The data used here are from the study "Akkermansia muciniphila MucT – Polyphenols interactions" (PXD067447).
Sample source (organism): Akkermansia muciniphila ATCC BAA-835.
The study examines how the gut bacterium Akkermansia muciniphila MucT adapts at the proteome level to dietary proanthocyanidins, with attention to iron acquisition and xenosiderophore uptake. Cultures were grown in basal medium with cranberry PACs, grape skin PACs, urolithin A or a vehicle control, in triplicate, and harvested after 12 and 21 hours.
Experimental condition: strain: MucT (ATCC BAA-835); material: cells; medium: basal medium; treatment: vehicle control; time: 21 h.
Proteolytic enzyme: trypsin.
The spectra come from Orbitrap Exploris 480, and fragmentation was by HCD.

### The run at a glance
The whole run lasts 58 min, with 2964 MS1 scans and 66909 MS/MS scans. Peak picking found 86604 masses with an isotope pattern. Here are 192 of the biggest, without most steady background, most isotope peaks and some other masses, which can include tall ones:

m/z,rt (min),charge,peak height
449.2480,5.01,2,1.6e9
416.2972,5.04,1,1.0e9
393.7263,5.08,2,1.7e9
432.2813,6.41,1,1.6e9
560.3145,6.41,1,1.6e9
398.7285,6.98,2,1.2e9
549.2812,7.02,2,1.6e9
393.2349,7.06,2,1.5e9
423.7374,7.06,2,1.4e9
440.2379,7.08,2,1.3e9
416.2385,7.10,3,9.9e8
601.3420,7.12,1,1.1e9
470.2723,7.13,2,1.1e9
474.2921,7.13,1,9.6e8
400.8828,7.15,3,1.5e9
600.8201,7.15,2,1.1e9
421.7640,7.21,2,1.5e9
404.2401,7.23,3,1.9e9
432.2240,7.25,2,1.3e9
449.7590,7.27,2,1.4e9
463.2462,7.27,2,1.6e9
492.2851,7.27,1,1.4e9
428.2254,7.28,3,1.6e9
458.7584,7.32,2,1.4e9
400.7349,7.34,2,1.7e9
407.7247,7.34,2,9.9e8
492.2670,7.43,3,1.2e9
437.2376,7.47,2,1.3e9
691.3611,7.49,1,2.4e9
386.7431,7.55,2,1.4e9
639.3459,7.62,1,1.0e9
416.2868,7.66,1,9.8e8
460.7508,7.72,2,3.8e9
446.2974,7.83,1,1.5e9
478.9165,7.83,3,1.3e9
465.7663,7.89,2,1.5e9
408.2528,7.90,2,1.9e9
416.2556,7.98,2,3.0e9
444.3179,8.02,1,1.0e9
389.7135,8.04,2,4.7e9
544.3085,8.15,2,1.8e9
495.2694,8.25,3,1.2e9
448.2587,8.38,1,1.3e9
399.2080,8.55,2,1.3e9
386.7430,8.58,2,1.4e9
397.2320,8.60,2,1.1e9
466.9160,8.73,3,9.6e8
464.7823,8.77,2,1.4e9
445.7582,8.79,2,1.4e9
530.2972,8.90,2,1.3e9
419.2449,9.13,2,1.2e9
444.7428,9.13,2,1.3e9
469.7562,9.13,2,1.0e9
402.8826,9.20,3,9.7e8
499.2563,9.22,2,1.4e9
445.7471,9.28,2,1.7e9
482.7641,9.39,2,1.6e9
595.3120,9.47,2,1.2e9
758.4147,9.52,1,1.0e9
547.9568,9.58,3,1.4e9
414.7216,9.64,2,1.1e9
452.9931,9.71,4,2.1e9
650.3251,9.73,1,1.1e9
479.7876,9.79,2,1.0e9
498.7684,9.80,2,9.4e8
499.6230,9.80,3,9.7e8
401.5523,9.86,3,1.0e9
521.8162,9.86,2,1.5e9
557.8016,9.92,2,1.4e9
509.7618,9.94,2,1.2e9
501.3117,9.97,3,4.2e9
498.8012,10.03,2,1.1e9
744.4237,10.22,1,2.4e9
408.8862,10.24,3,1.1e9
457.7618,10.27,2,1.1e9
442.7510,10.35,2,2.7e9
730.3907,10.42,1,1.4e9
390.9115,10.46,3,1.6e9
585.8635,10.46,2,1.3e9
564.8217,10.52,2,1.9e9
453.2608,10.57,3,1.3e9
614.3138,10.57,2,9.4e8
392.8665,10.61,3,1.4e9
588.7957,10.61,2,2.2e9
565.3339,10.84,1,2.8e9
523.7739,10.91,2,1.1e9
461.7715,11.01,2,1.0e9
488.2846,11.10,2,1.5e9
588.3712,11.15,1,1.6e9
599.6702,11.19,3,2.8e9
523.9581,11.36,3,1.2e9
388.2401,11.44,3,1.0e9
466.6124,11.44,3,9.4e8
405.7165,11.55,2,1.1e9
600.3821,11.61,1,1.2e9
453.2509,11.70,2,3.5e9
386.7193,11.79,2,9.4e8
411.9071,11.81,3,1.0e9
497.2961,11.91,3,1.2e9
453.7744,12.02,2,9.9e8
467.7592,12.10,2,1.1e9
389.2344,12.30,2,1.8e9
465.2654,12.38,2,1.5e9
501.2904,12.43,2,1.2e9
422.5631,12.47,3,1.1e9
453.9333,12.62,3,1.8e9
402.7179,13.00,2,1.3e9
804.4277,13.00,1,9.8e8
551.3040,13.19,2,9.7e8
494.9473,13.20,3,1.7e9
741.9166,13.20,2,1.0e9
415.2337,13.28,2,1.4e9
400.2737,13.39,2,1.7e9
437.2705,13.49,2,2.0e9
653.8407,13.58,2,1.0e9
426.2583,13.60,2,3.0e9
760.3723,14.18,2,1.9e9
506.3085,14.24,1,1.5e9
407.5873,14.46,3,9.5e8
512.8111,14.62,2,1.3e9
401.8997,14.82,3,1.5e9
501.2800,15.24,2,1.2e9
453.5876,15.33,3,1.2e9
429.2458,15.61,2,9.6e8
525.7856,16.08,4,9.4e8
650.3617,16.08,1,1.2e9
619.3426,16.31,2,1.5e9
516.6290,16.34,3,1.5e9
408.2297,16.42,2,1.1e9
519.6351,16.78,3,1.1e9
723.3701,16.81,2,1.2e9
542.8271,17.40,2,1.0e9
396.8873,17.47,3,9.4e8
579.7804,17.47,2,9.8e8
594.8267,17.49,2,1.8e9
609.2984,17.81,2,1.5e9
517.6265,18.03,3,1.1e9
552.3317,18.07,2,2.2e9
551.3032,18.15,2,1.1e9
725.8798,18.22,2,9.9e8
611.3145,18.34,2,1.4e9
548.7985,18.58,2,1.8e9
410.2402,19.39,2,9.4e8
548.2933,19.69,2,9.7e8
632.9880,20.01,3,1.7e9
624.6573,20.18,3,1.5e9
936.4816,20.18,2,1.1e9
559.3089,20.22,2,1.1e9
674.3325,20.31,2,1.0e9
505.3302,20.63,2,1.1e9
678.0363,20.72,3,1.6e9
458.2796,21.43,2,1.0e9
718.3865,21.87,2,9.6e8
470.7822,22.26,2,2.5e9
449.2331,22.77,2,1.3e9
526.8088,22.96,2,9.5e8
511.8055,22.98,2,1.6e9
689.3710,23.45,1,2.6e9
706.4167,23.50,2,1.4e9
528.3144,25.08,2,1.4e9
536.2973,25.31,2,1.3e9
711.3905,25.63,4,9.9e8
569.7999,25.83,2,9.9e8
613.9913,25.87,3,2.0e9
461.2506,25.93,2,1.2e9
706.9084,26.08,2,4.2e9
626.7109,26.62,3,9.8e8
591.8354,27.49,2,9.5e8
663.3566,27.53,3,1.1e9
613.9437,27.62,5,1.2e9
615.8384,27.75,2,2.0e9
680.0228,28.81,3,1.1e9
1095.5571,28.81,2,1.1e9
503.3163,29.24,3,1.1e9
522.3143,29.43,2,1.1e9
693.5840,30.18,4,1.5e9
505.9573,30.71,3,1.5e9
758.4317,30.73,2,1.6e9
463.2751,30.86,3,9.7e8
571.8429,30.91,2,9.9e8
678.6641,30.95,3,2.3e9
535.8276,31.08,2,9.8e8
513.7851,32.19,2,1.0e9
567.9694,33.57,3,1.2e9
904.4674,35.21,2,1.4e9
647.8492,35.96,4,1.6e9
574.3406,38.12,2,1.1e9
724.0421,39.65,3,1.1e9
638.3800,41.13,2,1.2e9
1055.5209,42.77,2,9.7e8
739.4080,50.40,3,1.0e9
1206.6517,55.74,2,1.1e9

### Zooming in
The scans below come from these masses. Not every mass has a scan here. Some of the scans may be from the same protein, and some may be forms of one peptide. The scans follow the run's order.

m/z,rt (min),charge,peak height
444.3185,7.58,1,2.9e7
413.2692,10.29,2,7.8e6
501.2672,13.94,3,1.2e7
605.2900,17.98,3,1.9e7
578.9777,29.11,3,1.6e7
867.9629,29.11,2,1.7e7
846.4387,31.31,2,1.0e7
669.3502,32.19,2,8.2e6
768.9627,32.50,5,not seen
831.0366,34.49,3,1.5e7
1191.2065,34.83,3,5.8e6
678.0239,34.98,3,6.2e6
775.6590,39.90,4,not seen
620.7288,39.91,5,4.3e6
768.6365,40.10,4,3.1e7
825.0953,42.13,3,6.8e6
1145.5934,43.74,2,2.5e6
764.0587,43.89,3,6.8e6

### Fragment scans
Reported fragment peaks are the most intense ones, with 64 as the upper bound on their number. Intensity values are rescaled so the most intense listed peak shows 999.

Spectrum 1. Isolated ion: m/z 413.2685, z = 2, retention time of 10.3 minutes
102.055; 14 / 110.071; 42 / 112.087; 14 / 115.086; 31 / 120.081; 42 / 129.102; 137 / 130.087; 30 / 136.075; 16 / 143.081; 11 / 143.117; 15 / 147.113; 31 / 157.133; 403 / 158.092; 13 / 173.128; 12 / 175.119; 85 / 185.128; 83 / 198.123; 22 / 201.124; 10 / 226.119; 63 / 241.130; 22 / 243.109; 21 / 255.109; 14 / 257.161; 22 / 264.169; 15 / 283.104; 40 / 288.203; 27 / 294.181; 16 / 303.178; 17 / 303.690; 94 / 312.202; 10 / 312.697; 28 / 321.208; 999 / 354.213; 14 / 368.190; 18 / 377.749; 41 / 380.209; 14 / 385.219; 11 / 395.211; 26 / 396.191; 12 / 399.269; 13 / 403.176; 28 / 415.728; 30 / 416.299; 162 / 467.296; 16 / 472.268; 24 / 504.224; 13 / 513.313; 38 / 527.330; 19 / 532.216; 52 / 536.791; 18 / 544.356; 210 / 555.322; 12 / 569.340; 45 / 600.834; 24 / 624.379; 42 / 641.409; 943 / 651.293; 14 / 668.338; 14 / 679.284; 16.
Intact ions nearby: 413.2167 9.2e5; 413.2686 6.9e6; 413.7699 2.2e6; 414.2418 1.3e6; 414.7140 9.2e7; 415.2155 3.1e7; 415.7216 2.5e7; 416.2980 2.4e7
Explained peaks:
112.087: immonium R-NH3
157.133: a2
158.092: y1-NH3
175.119: y1
185.128: b2
198.123: internal PQ-CO
226.119: internal PQ
257.161: internal QK
264.169: b3-H2O
288.203: y2
312.697: y5-NH3++
321.208: y5++
354.213: internal PQK
377.749: y6++
399.269: y3-NH3
416.299: y3
467.296: internal LPQK
527.330: y4-NH3
544.356: y4
624.379: y5-NH3
641.409: y5
Ranking: {"ALPQKLR": "99%"}

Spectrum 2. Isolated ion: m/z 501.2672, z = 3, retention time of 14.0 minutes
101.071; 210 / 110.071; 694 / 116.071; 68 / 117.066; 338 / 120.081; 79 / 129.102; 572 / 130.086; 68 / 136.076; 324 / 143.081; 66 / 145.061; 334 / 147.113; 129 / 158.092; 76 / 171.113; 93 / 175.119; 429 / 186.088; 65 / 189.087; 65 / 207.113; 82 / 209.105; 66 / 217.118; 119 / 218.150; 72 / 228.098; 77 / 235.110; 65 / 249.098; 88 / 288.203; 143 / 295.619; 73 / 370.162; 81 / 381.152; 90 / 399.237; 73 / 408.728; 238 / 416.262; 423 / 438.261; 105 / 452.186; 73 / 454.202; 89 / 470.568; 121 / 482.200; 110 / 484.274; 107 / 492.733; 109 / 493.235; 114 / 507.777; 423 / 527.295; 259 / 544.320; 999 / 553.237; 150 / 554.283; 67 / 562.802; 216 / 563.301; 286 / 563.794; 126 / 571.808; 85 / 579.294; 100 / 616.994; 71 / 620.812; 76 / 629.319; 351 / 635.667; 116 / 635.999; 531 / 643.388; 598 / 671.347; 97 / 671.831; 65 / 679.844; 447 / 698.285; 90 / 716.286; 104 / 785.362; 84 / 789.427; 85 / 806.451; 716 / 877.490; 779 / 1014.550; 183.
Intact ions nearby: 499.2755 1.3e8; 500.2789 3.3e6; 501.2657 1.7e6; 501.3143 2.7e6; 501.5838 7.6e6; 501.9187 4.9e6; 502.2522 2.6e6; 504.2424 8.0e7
Explained peaks: none made
Ranking: not identified

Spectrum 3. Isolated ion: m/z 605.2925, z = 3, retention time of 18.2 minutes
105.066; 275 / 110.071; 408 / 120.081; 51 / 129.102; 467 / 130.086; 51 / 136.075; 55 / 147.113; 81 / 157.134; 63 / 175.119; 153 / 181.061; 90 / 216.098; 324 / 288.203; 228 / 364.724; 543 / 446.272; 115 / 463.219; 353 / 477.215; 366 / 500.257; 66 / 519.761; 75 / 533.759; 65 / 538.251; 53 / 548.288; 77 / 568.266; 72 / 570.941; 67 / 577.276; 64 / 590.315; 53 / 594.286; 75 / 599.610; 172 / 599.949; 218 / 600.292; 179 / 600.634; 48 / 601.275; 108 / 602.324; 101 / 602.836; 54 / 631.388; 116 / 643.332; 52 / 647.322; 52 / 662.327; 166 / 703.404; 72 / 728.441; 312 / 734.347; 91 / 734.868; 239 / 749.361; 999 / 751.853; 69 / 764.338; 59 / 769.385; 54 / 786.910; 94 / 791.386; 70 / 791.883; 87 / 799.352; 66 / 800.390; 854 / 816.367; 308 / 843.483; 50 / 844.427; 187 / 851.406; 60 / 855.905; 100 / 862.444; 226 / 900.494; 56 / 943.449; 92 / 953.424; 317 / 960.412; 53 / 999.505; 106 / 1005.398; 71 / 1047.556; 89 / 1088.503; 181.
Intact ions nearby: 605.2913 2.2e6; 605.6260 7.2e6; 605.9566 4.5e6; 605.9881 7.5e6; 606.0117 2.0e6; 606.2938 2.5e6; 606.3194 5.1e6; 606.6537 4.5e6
Explained peaks:
110.071: immonium H
120.081: immonium F
129.102: y1-H2O
130.086: y1-NH3
147.113: y1
463.219: b8-H2O++
599.610: p-NH3+++
599.949: p-NH3+++ isotope
643.332: b6
647.322: y7
734.347: y8
943.449: b8
Ranking: {"RQPFGGWNHSSMGPGAK": "90%"}
Probably co-isolated: KDFSYKFGDPGKVTAR, charge 3, m/z 605.99; its peaks: y1 175.119, y4 446.272, y6 631.388, y7 728.441, b6 769.385, y9 900.494, y10 1047.556, b9 1088.503

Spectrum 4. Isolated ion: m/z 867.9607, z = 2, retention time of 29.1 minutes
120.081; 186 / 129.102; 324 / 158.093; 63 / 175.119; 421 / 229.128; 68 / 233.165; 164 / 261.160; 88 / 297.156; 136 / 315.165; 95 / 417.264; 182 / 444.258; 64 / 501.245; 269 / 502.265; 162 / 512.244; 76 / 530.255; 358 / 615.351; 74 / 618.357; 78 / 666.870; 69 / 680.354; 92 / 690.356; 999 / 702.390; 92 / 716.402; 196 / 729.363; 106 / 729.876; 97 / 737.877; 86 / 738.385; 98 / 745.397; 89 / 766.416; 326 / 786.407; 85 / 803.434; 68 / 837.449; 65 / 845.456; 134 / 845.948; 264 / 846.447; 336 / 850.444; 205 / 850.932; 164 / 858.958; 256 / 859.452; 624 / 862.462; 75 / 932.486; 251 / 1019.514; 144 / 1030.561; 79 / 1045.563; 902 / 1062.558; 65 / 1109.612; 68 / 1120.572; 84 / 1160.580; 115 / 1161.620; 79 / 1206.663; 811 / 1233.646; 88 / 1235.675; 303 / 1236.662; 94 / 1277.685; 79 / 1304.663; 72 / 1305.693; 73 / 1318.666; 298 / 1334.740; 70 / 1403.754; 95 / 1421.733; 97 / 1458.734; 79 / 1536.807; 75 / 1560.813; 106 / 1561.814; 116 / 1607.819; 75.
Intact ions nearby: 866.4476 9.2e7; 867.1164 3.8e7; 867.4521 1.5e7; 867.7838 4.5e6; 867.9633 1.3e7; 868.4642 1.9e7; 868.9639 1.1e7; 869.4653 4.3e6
Explained peaks:
120.081: immonium F
158.093: y1-NH3
175.119: y1
229.128: y2-NH3
233.165: a2
261.160: b2
417.264: b3
502.265: y5
615.351: y6
690.356: b6
716.402: y7
729.363: y14-NH3++
737.877: y14++
738.385: y14++ isotope
745.397: b14++
786.407: b7-NH3
803.434: b7
845.456: y8
858.958: p-H2O++
859.452: p-NH3++
932.486: y9
1019.514: b9
1045.563: y10
1120.572: b10
1160.580: y11
1233.646: b11
1304.663: b12
1318.666: y13
1560.813: b15
1561.814: b15 isotope
Ranking: {"FLRGTDISETLANAAR": "99%"}

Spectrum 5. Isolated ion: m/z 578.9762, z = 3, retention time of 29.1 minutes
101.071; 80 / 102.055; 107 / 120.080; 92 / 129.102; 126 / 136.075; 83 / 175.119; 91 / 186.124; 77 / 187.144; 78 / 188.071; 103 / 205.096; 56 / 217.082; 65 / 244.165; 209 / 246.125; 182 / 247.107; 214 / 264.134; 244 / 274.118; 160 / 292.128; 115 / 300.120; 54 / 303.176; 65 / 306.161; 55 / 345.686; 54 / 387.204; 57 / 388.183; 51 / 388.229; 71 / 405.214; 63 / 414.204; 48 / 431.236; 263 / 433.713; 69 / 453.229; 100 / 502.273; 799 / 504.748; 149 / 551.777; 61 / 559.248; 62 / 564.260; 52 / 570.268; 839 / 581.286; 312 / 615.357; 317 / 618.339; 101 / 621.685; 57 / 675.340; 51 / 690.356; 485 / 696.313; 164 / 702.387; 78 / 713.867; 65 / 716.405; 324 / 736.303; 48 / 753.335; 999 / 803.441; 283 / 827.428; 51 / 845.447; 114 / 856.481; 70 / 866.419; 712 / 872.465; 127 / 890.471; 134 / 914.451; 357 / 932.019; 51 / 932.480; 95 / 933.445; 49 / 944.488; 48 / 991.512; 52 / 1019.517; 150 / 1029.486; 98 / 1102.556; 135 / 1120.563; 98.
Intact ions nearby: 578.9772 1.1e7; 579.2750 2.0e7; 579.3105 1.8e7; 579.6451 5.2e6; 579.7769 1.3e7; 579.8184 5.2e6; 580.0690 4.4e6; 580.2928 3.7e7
The same neutral mass as scan 4, in a different charge state and at about the same time. The peaks in common include that scan's b9, b10, y1, y5, y6, y7, y8 and y9.
Explained peaks:
102.055: immonium E
120.080: immonium F
175.119: y1
431.236: y4
502.273: y5
551.777: b10-H2O++
615.357: y6
690.356: b6
716.405: y7
803.441: b7
845.447: y8
872.465: b8-H2O
890.471: b8
932.480: y9
1019.517: b9
1102.556: b10-H2O
1120.563: b10
Ranking: {"FLRGTDISETLANAAR": "99%"}
Probably co-isolated: QYLGDQFRM, charge 2, m/z 579.28; its peaks: b2 292.128, y2 306.161, b3 405.214, y3 453.229, y4 581.286, y5 696.313, y6 753.335, y7 866.419, y8 1029.486

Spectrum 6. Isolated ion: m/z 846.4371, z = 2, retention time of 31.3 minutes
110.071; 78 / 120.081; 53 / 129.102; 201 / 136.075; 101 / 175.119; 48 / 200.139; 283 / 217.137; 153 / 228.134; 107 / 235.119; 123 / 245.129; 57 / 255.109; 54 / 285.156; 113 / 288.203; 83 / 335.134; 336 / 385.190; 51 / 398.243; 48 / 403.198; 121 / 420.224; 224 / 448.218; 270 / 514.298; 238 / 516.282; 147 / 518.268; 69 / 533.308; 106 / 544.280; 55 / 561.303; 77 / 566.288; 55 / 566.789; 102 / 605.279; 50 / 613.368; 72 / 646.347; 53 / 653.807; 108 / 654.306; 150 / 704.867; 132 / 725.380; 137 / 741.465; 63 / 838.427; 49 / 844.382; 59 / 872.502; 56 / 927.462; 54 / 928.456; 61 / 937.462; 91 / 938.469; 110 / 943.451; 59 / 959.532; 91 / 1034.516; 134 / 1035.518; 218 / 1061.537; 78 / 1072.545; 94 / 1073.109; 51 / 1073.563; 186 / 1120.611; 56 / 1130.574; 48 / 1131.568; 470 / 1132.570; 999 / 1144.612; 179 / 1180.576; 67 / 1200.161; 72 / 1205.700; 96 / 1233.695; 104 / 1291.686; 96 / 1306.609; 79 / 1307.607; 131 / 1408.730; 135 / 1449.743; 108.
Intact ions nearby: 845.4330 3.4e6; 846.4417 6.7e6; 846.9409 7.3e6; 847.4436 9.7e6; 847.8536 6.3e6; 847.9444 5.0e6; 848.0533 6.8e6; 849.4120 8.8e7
Explained peaks:
120.081: immonium F
136.075: immonium Y
285.156: internal GNL
335.134: b3
398.243: internal GNLI
420.224: a4
448.218: b4
533.308: a5
544.280: b5-NH3
561.303: b5
566.288: y11++
937.462: y9
1034.516: y10
1131.568: y11
Ranking: {"YGNLIPPPGSFKTDSV": "90%"}

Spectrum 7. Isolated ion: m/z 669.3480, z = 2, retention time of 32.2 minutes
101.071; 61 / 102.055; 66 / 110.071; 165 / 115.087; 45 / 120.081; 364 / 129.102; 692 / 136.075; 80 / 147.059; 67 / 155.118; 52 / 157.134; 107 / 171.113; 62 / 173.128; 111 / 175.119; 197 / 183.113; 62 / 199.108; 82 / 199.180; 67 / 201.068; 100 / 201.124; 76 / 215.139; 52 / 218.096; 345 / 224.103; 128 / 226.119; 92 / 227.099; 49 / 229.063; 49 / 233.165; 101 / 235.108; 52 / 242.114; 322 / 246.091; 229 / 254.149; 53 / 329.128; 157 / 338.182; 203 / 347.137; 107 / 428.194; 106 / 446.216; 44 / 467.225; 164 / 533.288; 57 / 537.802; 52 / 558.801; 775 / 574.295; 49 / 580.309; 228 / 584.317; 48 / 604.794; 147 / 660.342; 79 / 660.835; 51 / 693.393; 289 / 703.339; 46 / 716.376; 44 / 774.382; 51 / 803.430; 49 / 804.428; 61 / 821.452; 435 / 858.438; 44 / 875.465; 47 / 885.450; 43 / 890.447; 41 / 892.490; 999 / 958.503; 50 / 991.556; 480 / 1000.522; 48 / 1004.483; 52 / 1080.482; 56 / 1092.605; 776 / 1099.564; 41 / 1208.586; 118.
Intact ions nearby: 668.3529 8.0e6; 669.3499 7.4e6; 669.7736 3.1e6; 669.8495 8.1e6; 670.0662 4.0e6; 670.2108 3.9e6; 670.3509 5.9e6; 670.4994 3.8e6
Explained peaks: none made
Ranking: unidentified

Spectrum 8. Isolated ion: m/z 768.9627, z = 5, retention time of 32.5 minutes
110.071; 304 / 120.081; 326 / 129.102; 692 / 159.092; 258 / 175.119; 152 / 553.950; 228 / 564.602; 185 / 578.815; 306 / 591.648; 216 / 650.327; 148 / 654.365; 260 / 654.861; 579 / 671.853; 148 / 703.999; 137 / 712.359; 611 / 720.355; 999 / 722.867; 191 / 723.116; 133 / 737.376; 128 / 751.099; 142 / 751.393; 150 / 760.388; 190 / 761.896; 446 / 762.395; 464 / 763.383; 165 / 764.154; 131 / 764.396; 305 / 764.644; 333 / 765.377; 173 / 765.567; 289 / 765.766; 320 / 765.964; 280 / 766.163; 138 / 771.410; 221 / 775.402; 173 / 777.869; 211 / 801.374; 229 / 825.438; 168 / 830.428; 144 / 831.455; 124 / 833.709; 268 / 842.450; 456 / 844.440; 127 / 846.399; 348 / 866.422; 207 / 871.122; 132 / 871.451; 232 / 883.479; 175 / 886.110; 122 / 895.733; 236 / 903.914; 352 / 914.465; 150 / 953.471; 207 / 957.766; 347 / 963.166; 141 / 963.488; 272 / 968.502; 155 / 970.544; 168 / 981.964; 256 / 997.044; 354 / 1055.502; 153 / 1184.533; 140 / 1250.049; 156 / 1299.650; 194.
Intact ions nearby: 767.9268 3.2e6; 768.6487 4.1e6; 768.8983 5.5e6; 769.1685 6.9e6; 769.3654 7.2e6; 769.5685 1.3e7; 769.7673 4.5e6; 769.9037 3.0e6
Explained peaks:
110.071: immonium H
120.081: immonium F
159.092: immonium W
175.119: y1
564.602: y14+++
578.815: b11++
671.853: b12++
703.999: y18+++
720.355: y12++
737.376: b13++
765.567: p-NH3^5
765.766: p-NH3^5 isotope
765.964: p-NH3^5 2nd isotope
766.163: p-NH3^5 3rd isotope
771.410: b8
777.869: y13++
801.374: b21+++
842.450: b9
846.399: y14++
866.422: b15++
895.733: y22+++
903.914: y15++
957.766: y23+++
970.544: b10
981.964: y17++
1055.502: y18++
1184.533: y20++
1250.049: y21++
Ranking: {"IRSAAGSQAKWWMEEFGVDHDPSRVYGENNTFR": "90%"}

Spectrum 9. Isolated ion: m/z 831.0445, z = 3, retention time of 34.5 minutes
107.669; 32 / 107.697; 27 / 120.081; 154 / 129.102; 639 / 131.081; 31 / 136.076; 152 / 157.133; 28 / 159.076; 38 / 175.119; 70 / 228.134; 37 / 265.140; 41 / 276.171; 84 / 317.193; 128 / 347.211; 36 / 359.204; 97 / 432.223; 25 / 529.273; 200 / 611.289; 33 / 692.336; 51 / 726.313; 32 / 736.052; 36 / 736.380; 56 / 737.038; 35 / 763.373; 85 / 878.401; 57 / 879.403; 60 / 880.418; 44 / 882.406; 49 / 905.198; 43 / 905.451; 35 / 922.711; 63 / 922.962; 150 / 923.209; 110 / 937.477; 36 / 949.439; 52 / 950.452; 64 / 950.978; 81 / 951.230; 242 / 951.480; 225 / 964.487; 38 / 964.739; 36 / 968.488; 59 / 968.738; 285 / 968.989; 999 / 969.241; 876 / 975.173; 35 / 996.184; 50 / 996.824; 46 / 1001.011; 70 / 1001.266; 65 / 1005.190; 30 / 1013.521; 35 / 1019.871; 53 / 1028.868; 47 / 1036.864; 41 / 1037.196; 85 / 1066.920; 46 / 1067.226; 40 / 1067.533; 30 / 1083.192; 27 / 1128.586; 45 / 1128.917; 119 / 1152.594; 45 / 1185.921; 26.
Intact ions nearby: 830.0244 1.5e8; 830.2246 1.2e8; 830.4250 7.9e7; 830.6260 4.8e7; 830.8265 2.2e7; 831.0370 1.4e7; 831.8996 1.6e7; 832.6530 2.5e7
Explained peaks:
120.081: immonium F
131.081: a2
159.076: b2
175.119: y1
359.204: y3
611.289: y5
726.313: y6
882.406: y8
Ranking: {"SAAGSQAKWWMEEFGVDHDPSR": "90%"}

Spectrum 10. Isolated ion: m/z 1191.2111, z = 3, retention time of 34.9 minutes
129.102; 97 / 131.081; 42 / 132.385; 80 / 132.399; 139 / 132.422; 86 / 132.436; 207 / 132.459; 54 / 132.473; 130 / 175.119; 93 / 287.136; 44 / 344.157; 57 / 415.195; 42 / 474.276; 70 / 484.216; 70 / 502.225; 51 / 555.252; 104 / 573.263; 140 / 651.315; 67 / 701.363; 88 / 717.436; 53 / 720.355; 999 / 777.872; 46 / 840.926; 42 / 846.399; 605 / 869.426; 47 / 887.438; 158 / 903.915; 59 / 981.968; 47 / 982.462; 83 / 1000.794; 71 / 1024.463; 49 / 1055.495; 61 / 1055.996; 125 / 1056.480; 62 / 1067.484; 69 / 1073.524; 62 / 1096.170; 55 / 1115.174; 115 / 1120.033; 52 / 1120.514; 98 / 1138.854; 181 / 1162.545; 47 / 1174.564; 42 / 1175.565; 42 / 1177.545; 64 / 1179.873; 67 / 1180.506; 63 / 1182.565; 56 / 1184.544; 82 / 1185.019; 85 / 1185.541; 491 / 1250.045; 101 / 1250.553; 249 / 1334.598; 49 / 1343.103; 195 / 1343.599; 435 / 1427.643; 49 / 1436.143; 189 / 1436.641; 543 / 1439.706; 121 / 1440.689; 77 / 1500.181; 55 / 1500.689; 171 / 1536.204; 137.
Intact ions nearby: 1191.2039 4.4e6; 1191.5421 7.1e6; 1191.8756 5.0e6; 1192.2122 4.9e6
Compared with scan 8, this peptide measures about 269.17 Da lighter. Recurring here: that scan's y12++, y13++, y14++, y15++, y17++, y18++, y20++ and y21++. Shifted by that mass: that scan's b10 to 701.363 (b8 here).
Explained peaks:
131.081: a2
175.119: y1
287.136: b4
344.157: internal AGSQ
484.216: b6-H2O
502.225: b6
555.252: b7-H2O
573.263: b7
651.315: y5
701.363: b8
720.355: y12++
777.872: y13++
846.399: y14++
869.426: b9-H2O
887.438: b9
903.915: y15++
981.968: y17++
982.462: y17++ isotope
1055.495: y18++
1055.996: y18++ isotope
1056.480: b10-NH3
1073.524: b10
1120.033: y19++
1184.544: y20++
1185.541: p-NH3+++
1250.045: y21++
1250.553: y21++ isotope
1334.598: y22-NH3++
1343.103: y22++
1343.599: y22++ isotope
1427.643: y23-NH3++
1436.143: y23++
1436.641: y23++ isotope
1439.706: y12
1500.181: y24++
1500.689: y24++ isotope
Ranking: {"SAAGSQAKWWMEEFGVDHDPSRVYGENNTFR": "99%"}

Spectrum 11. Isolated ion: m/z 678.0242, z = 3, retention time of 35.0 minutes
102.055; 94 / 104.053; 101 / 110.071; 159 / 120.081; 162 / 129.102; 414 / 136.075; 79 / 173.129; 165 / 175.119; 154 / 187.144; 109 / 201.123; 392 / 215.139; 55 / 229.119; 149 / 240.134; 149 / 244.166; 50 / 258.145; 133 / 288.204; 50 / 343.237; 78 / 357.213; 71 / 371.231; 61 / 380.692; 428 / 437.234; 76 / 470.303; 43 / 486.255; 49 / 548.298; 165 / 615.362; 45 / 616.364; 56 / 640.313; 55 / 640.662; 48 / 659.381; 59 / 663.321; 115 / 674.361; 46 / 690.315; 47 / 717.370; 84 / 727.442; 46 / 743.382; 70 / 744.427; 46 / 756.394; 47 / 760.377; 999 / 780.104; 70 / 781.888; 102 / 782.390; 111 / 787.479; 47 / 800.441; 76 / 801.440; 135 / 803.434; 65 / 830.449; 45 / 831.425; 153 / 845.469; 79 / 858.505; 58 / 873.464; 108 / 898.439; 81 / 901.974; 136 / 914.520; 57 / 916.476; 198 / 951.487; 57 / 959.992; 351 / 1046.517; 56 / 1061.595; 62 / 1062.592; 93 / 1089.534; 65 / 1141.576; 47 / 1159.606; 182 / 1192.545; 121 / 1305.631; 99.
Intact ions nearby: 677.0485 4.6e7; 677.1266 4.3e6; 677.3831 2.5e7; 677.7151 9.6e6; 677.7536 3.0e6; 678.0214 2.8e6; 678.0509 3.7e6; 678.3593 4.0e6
Explained peaks:
102.055: immonium E
173.129: a2
175.119: y1
201.123: b2
229.119: internal VE
240.134: b3-H2O
258.145: b3
343.237: a4
357.213: internal VEK
371.231: b4
380.692: y6++
437.234: y7++
470.303: b5
548.298: y4
663.321: y5
717.370: y12++
727.442: b7
760.377: y6
781.888: y13++
782.390: y13++ isotope
831.425: y14++
873.464: y7
916.476: y16++
951.487: y17-NH3++
959.992: y17++
1089.534: y9
1159.606: b11
1192.545: y10
1305.631: y11
Ranking: {"ISGLVEKLCSELPDC[+71.0371]AKR": "70%"}

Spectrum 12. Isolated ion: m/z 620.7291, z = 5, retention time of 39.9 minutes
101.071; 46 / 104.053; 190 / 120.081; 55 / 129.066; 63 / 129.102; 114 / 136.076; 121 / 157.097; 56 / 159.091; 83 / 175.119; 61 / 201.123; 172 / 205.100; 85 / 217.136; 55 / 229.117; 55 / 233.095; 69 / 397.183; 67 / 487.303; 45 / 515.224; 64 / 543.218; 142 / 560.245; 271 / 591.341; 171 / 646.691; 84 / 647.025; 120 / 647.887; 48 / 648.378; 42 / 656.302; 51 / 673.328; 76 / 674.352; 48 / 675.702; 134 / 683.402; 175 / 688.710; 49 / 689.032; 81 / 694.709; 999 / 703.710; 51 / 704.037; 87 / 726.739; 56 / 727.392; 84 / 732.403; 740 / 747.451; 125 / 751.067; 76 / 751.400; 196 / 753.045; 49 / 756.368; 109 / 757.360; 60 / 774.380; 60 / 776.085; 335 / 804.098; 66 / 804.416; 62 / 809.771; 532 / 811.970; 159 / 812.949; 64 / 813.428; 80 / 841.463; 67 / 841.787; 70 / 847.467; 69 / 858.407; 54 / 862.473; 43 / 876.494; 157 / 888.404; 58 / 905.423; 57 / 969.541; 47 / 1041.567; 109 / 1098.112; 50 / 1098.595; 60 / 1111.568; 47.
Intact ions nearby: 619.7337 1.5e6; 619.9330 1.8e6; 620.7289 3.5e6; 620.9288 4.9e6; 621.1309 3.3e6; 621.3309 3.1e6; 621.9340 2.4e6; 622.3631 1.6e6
Explained peaks:
101.071: a2
104.053: immonium M
129.066: b2
136.076: immonium Y
159.091: immonium W
175.119: y1
205.100: internal TM-CO
233.095: internal TM
397.183: b5
543.218: b6-NH3
560.245: b6
591.341: y10++
646.691: y16+++
647.025: y16+++ isotope
647.887: y11++
656.302: b7-NH3
673.328: b7
675.702: y17+++
683.402: y12++
694.709: y18+++
732.403: y19+++
747.451: y13++
756.368: b8-H2O
757.360: b8-NH3
774.380: b8
776.085: y20+++
809.771: y21+++
811.970: y14++
847.467: y22+++
876.494: y15++
888.404: b9-NH3
905.423: b9
969.541: y16++
1041.567: y18++
1098.112: y19++
Ranking: {"AGGPNYLTMLGSWEEKALPQKLRTPGER": "99%"}

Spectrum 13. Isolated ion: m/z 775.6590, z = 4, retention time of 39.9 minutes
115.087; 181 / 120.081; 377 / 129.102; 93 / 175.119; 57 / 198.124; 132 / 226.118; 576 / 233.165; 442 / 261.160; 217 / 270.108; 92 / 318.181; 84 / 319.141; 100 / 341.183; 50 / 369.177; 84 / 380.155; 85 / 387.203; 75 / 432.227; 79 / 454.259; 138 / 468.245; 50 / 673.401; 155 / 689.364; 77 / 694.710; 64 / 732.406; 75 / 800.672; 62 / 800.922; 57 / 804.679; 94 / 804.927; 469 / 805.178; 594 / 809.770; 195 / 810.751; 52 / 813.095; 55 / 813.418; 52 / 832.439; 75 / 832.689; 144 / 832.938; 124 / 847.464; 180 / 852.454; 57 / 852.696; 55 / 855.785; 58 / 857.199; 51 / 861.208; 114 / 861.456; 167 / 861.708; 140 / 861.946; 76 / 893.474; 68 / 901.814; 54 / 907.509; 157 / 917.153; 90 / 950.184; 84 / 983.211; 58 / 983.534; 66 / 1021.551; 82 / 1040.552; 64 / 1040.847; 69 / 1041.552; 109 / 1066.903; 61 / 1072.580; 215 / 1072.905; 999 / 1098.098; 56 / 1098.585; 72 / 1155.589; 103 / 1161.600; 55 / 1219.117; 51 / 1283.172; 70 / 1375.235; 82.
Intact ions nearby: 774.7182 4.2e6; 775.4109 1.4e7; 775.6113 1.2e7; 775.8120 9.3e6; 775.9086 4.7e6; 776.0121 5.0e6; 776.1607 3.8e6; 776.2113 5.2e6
The same neutral mass as scan 12, at another charge and at about the same time. Recurring here: that scan's y1, y18++, y18+++, y19++, y19+++, y21+++ and y22+++.
Explained peaks:
175.119: y1
380.155: b5-NH3
694.710: y18+++
732.406: y19+++
809.770: y21+++
847.464: y22+++
901.814: y23+++
1041.552: y18++
1098.098: y19++
Ranking: {"AGGPNYLTMLGSWEEKALPQKLRTPGER": "60%"}
Probably co-isolated: IFGNPQPGDVVALKDFKDRFLGSAMFNPHSQIVAR, charge 5, m/z 775.21; its peaks: b2 261.160, b3 318.181, b4 432.227, y6 673.401, y8 907.509, y9 1021.551

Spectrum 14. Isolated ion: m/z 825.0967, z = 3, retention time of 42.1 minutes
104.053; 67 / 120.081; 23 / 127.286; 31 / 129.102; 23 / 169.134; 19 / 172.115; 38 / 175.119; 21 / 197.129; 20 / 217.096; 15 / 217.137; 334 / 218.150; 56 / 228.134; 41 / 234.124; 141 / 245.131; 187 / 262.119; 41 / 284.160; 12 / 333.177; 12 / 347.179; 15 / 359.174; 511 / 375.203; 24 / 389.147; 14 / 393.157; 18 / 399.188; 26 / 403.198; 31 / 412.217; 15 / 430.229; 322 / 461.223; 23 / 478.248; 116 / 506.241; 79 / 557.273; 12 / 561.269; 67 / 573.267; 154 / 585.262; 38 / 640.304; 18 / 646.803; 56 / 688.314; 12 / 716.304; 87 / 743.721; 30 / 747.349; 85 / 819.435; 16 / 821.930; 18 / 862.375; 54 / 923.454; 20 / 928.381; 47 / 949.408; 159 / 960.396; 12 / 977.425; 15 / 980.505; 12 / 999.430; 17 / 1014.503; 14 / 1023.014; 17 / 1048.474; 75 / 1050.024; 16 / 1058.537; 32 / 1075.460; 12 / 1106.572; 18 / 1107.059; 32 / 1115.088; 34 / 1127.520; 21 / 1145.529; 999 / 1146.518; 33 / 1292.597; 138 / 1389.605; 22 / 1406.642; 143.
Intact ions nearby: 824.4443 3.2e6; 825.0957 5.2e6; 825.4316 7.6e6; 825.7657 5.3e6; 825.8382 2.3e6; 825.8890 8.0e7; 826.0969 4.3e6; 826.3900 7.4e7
Explained peaks:
104.053: immonium M
120.081: immonium F
175.119: y1
217.137: a2
245.131: b2
743.721: y19+++
821.930: y13++
1014.503: y17-NH3++
1023.014: y17++
1050.024: y18-NH3++
1058.537: y18++
1106.572: y19-NH3++
1115.088: y19++
Ranking: {"MIIASLSDSARYEMLNSLFRR": "90%"}
Probably co-isolated: MINFPVSDWMPDAK, charge 2, m/z 825.89; its peaks: y2 218.150, y3 333.177, b3 359.174, y4 430.229, b4 506.241, y5 561.269, y6 747.349, y7 862.375, y8 949.408, y9 1048.474, y10 1145.529, y11 1292.597, y12 1406.642

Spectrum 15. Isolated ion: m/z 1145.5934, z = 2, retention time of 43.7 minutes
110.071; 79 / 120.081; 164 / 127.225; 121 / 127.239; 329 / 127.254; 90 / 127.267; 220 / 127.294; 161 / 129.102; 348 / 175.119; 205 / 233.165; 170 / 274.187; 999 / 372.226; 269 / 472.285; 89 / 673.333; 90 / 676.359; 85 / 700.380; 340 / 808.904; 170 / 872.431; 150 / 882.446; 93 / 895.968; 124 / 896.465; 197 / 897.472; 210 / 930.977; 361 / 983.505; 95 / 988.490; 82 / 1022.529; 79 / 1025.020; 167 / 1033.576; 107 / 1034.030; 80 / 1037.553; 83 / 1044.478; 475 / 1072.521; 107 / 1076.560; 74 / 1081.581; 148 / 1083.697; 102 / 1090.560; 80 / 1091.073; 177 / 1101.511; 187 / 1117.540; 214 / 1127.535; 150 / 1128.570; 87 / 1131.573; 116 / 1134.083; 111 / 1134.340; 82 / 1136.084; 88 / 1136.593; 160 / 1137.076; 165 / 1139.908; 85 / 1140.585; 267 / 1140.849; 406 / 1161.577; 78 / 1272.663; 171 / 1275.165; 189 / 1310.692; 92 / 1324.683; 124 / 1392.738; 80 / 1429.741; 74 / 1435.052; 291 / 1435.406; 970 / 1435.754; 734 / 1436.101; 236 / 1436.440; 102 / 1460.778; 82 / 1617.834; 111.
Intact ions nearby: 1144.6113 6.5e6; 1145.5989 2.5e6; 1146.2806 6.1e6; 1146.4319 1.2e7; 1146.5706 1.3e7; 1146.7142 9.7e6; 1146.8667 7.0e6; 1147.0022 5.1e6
Explained peaks:
129.102: y1-H2O
372.226: y3
673.333: b7
1137.076: p-NH3++
1272.663: y11
1617.834: y14
Ranking: {"AGGPNYLTMLGSWEEKALPQK": "60%"}

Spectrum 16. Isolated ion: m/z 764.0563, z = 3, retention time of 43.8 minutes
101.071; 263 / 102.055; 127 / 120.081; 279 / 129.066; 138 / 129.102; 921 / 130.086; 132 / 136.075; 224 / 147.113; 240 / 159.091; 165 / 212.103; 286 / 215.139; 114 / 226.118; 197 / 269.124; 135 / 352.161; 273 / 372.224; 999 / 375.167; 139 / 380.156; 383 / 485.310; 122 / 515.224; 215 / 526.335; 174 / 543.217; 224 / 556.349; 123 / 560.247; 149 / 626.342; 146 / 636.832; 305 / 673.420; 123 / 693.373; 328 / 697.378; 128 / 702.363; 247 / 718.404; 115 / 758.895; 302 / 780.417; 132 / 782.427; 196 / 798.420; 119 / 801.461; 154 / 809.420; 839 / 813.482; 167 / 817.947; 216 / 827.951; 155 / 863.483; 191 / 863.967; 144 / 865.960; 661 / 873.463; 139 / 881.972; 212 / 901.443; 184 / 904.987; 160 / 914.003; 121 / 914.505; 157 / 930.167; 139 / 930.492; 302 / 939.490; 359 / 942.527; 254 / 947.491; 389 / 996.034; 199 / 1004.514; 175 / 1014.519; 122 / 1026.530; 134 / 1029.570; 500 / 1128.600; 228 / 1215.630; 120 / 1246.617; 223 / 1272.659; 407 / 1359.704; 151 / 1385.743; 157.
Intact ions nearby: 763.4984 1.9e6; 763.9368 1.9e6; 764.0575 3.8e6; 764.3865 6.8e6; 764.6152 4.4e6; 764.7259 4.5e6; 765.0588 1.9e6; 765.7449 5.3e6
Compared with scan 12, the neutral mass is about 809.46 Da lighter. Shared peaks include scan 12's b2 and b6. Shifted by that mass, divided by the ion's charge: scan 12's y18++ to 636.832 (y11++ here), y19++ to 693.373 (y12++ here).
Explained peaks:
101.071: a2
102.055: immonium E
129.066: b2
129.102: y1-H2O
130.086: y1-NH3
136.075: immonium Y
147.113: y1
159.091: immonium W
212.103: internal PN
215.139: internal LT
226.118: internal PQ
269.124: internal GPN
372.224: y3
375.167: internal PNY
380.156: b5-NH3
485.310: y4
543.217: b6-NH3
556.349: y5
560.247: b6
636.832: y11++
693.373: y12++
702.363: y18+++
758.895: y13++
809.420: y14++
813.482: y7
865.960: y15++
942.527: y8
947.491: y16++
1004.514: y17++
1128.600: y9
1215.630: y10
1272.659: y11
1385.743: y12
Ranking: {"AGGPNYLTMLGSWEEKALPQK": "99%"}

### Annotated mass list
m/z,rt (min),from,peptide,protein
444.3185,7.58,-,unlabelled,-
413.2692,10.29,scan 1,ALPQKLR,L-glutamate gamma-semialdehyde dehydrogenase (B2UPA5)
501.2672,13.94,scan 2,unlabelled,-
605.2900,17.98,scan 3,RQPFGGWNHSSMGPGAK,L-glutamate gamma-semialdehyde dehydrogenase (B2UPA5)
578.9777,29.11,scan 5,FLRGTDISETLANAAR,L-glutamate gamma-semialdehyde dehydrogenase (B2UPA5)
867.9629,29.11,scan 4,FLRGTDISETLANAAR,L-glutamate gamma-semialdehyde dehydrogenase (B2UPA5)
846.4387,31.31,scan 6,YGNLIPPPGSFKTDSV,L-glutamate gamma-semialdehyde dehydrogenase (B2UPA5)
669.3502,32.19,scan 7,unlabelled,-
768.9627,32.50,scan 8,IRSAAGSQAKWWMEEFGVDHDPSRVYGENNTFR,L-glutamate gamma-semialdehyde dehydrogenase (B2UPA5)
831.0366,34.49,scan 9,SAAGSQAKWWMEEFGVDHDPSR,L-glutamate gamma-semialdehyde dehydrogenase (B2UPA5)
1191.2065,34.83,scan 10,SAAGSQAKWWMEEFGVDHDPSRVYGENNTFR,L-glutamate gamma-semialdehyde dehydrogenase (B2UPA5)
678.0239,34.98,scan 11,ISGLVEKLCSELPDC[+71.0371]AKR (uncertain),"L-glutamate gamma-semialdehyde dehydrogenase (B2UPA5), if the peptide is right"
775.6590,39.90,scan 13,AGGPNYLTMLGSWEEKALPQKLRTPGER (uncertain),"L-glutamate gamma-semialdehyde dehydrogenase (B2UPA5), if the peptide is right"
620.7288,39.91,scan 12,AGGPNYLTMLGSWEEKALPQKLRTPGER,L-glutamate gamma-semialdehyde dehydrogenase (B2UPA5)
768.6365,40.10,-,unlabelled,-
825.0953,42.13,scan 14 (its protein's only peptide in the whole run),MIIASLSDSARYEMLNSLFRR,YhcH/YjgK/YiaL family protein (B2UN18) (rests on one peptide)
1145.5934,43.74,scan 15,AGGPNYLTMLGSWEEKALPQK (uncertain),"L-glutamate gamma-semialdehyde dehydrogenase (B2UPA5), if the peptide is right"
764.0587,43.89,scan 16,AGGPNYLTMLGSWEEKALPQK,L-glutamate gamma-semialdehyde dehydrogenase (B2UPA5)

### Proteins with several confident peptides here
- Scans 1, 3, 4, 5, 6, 8, 9, 10, 12 and 16: 9 peptides of L-glutamate gamma-semialdehyde dehydrogenase (Amuc_2066, B2UPA5). These scans cover residues 958-1002, 1021-1053, 1128-1143 and 1178-1193 of its 1193 residues. Scans 11, 13 and 15 may belong here too.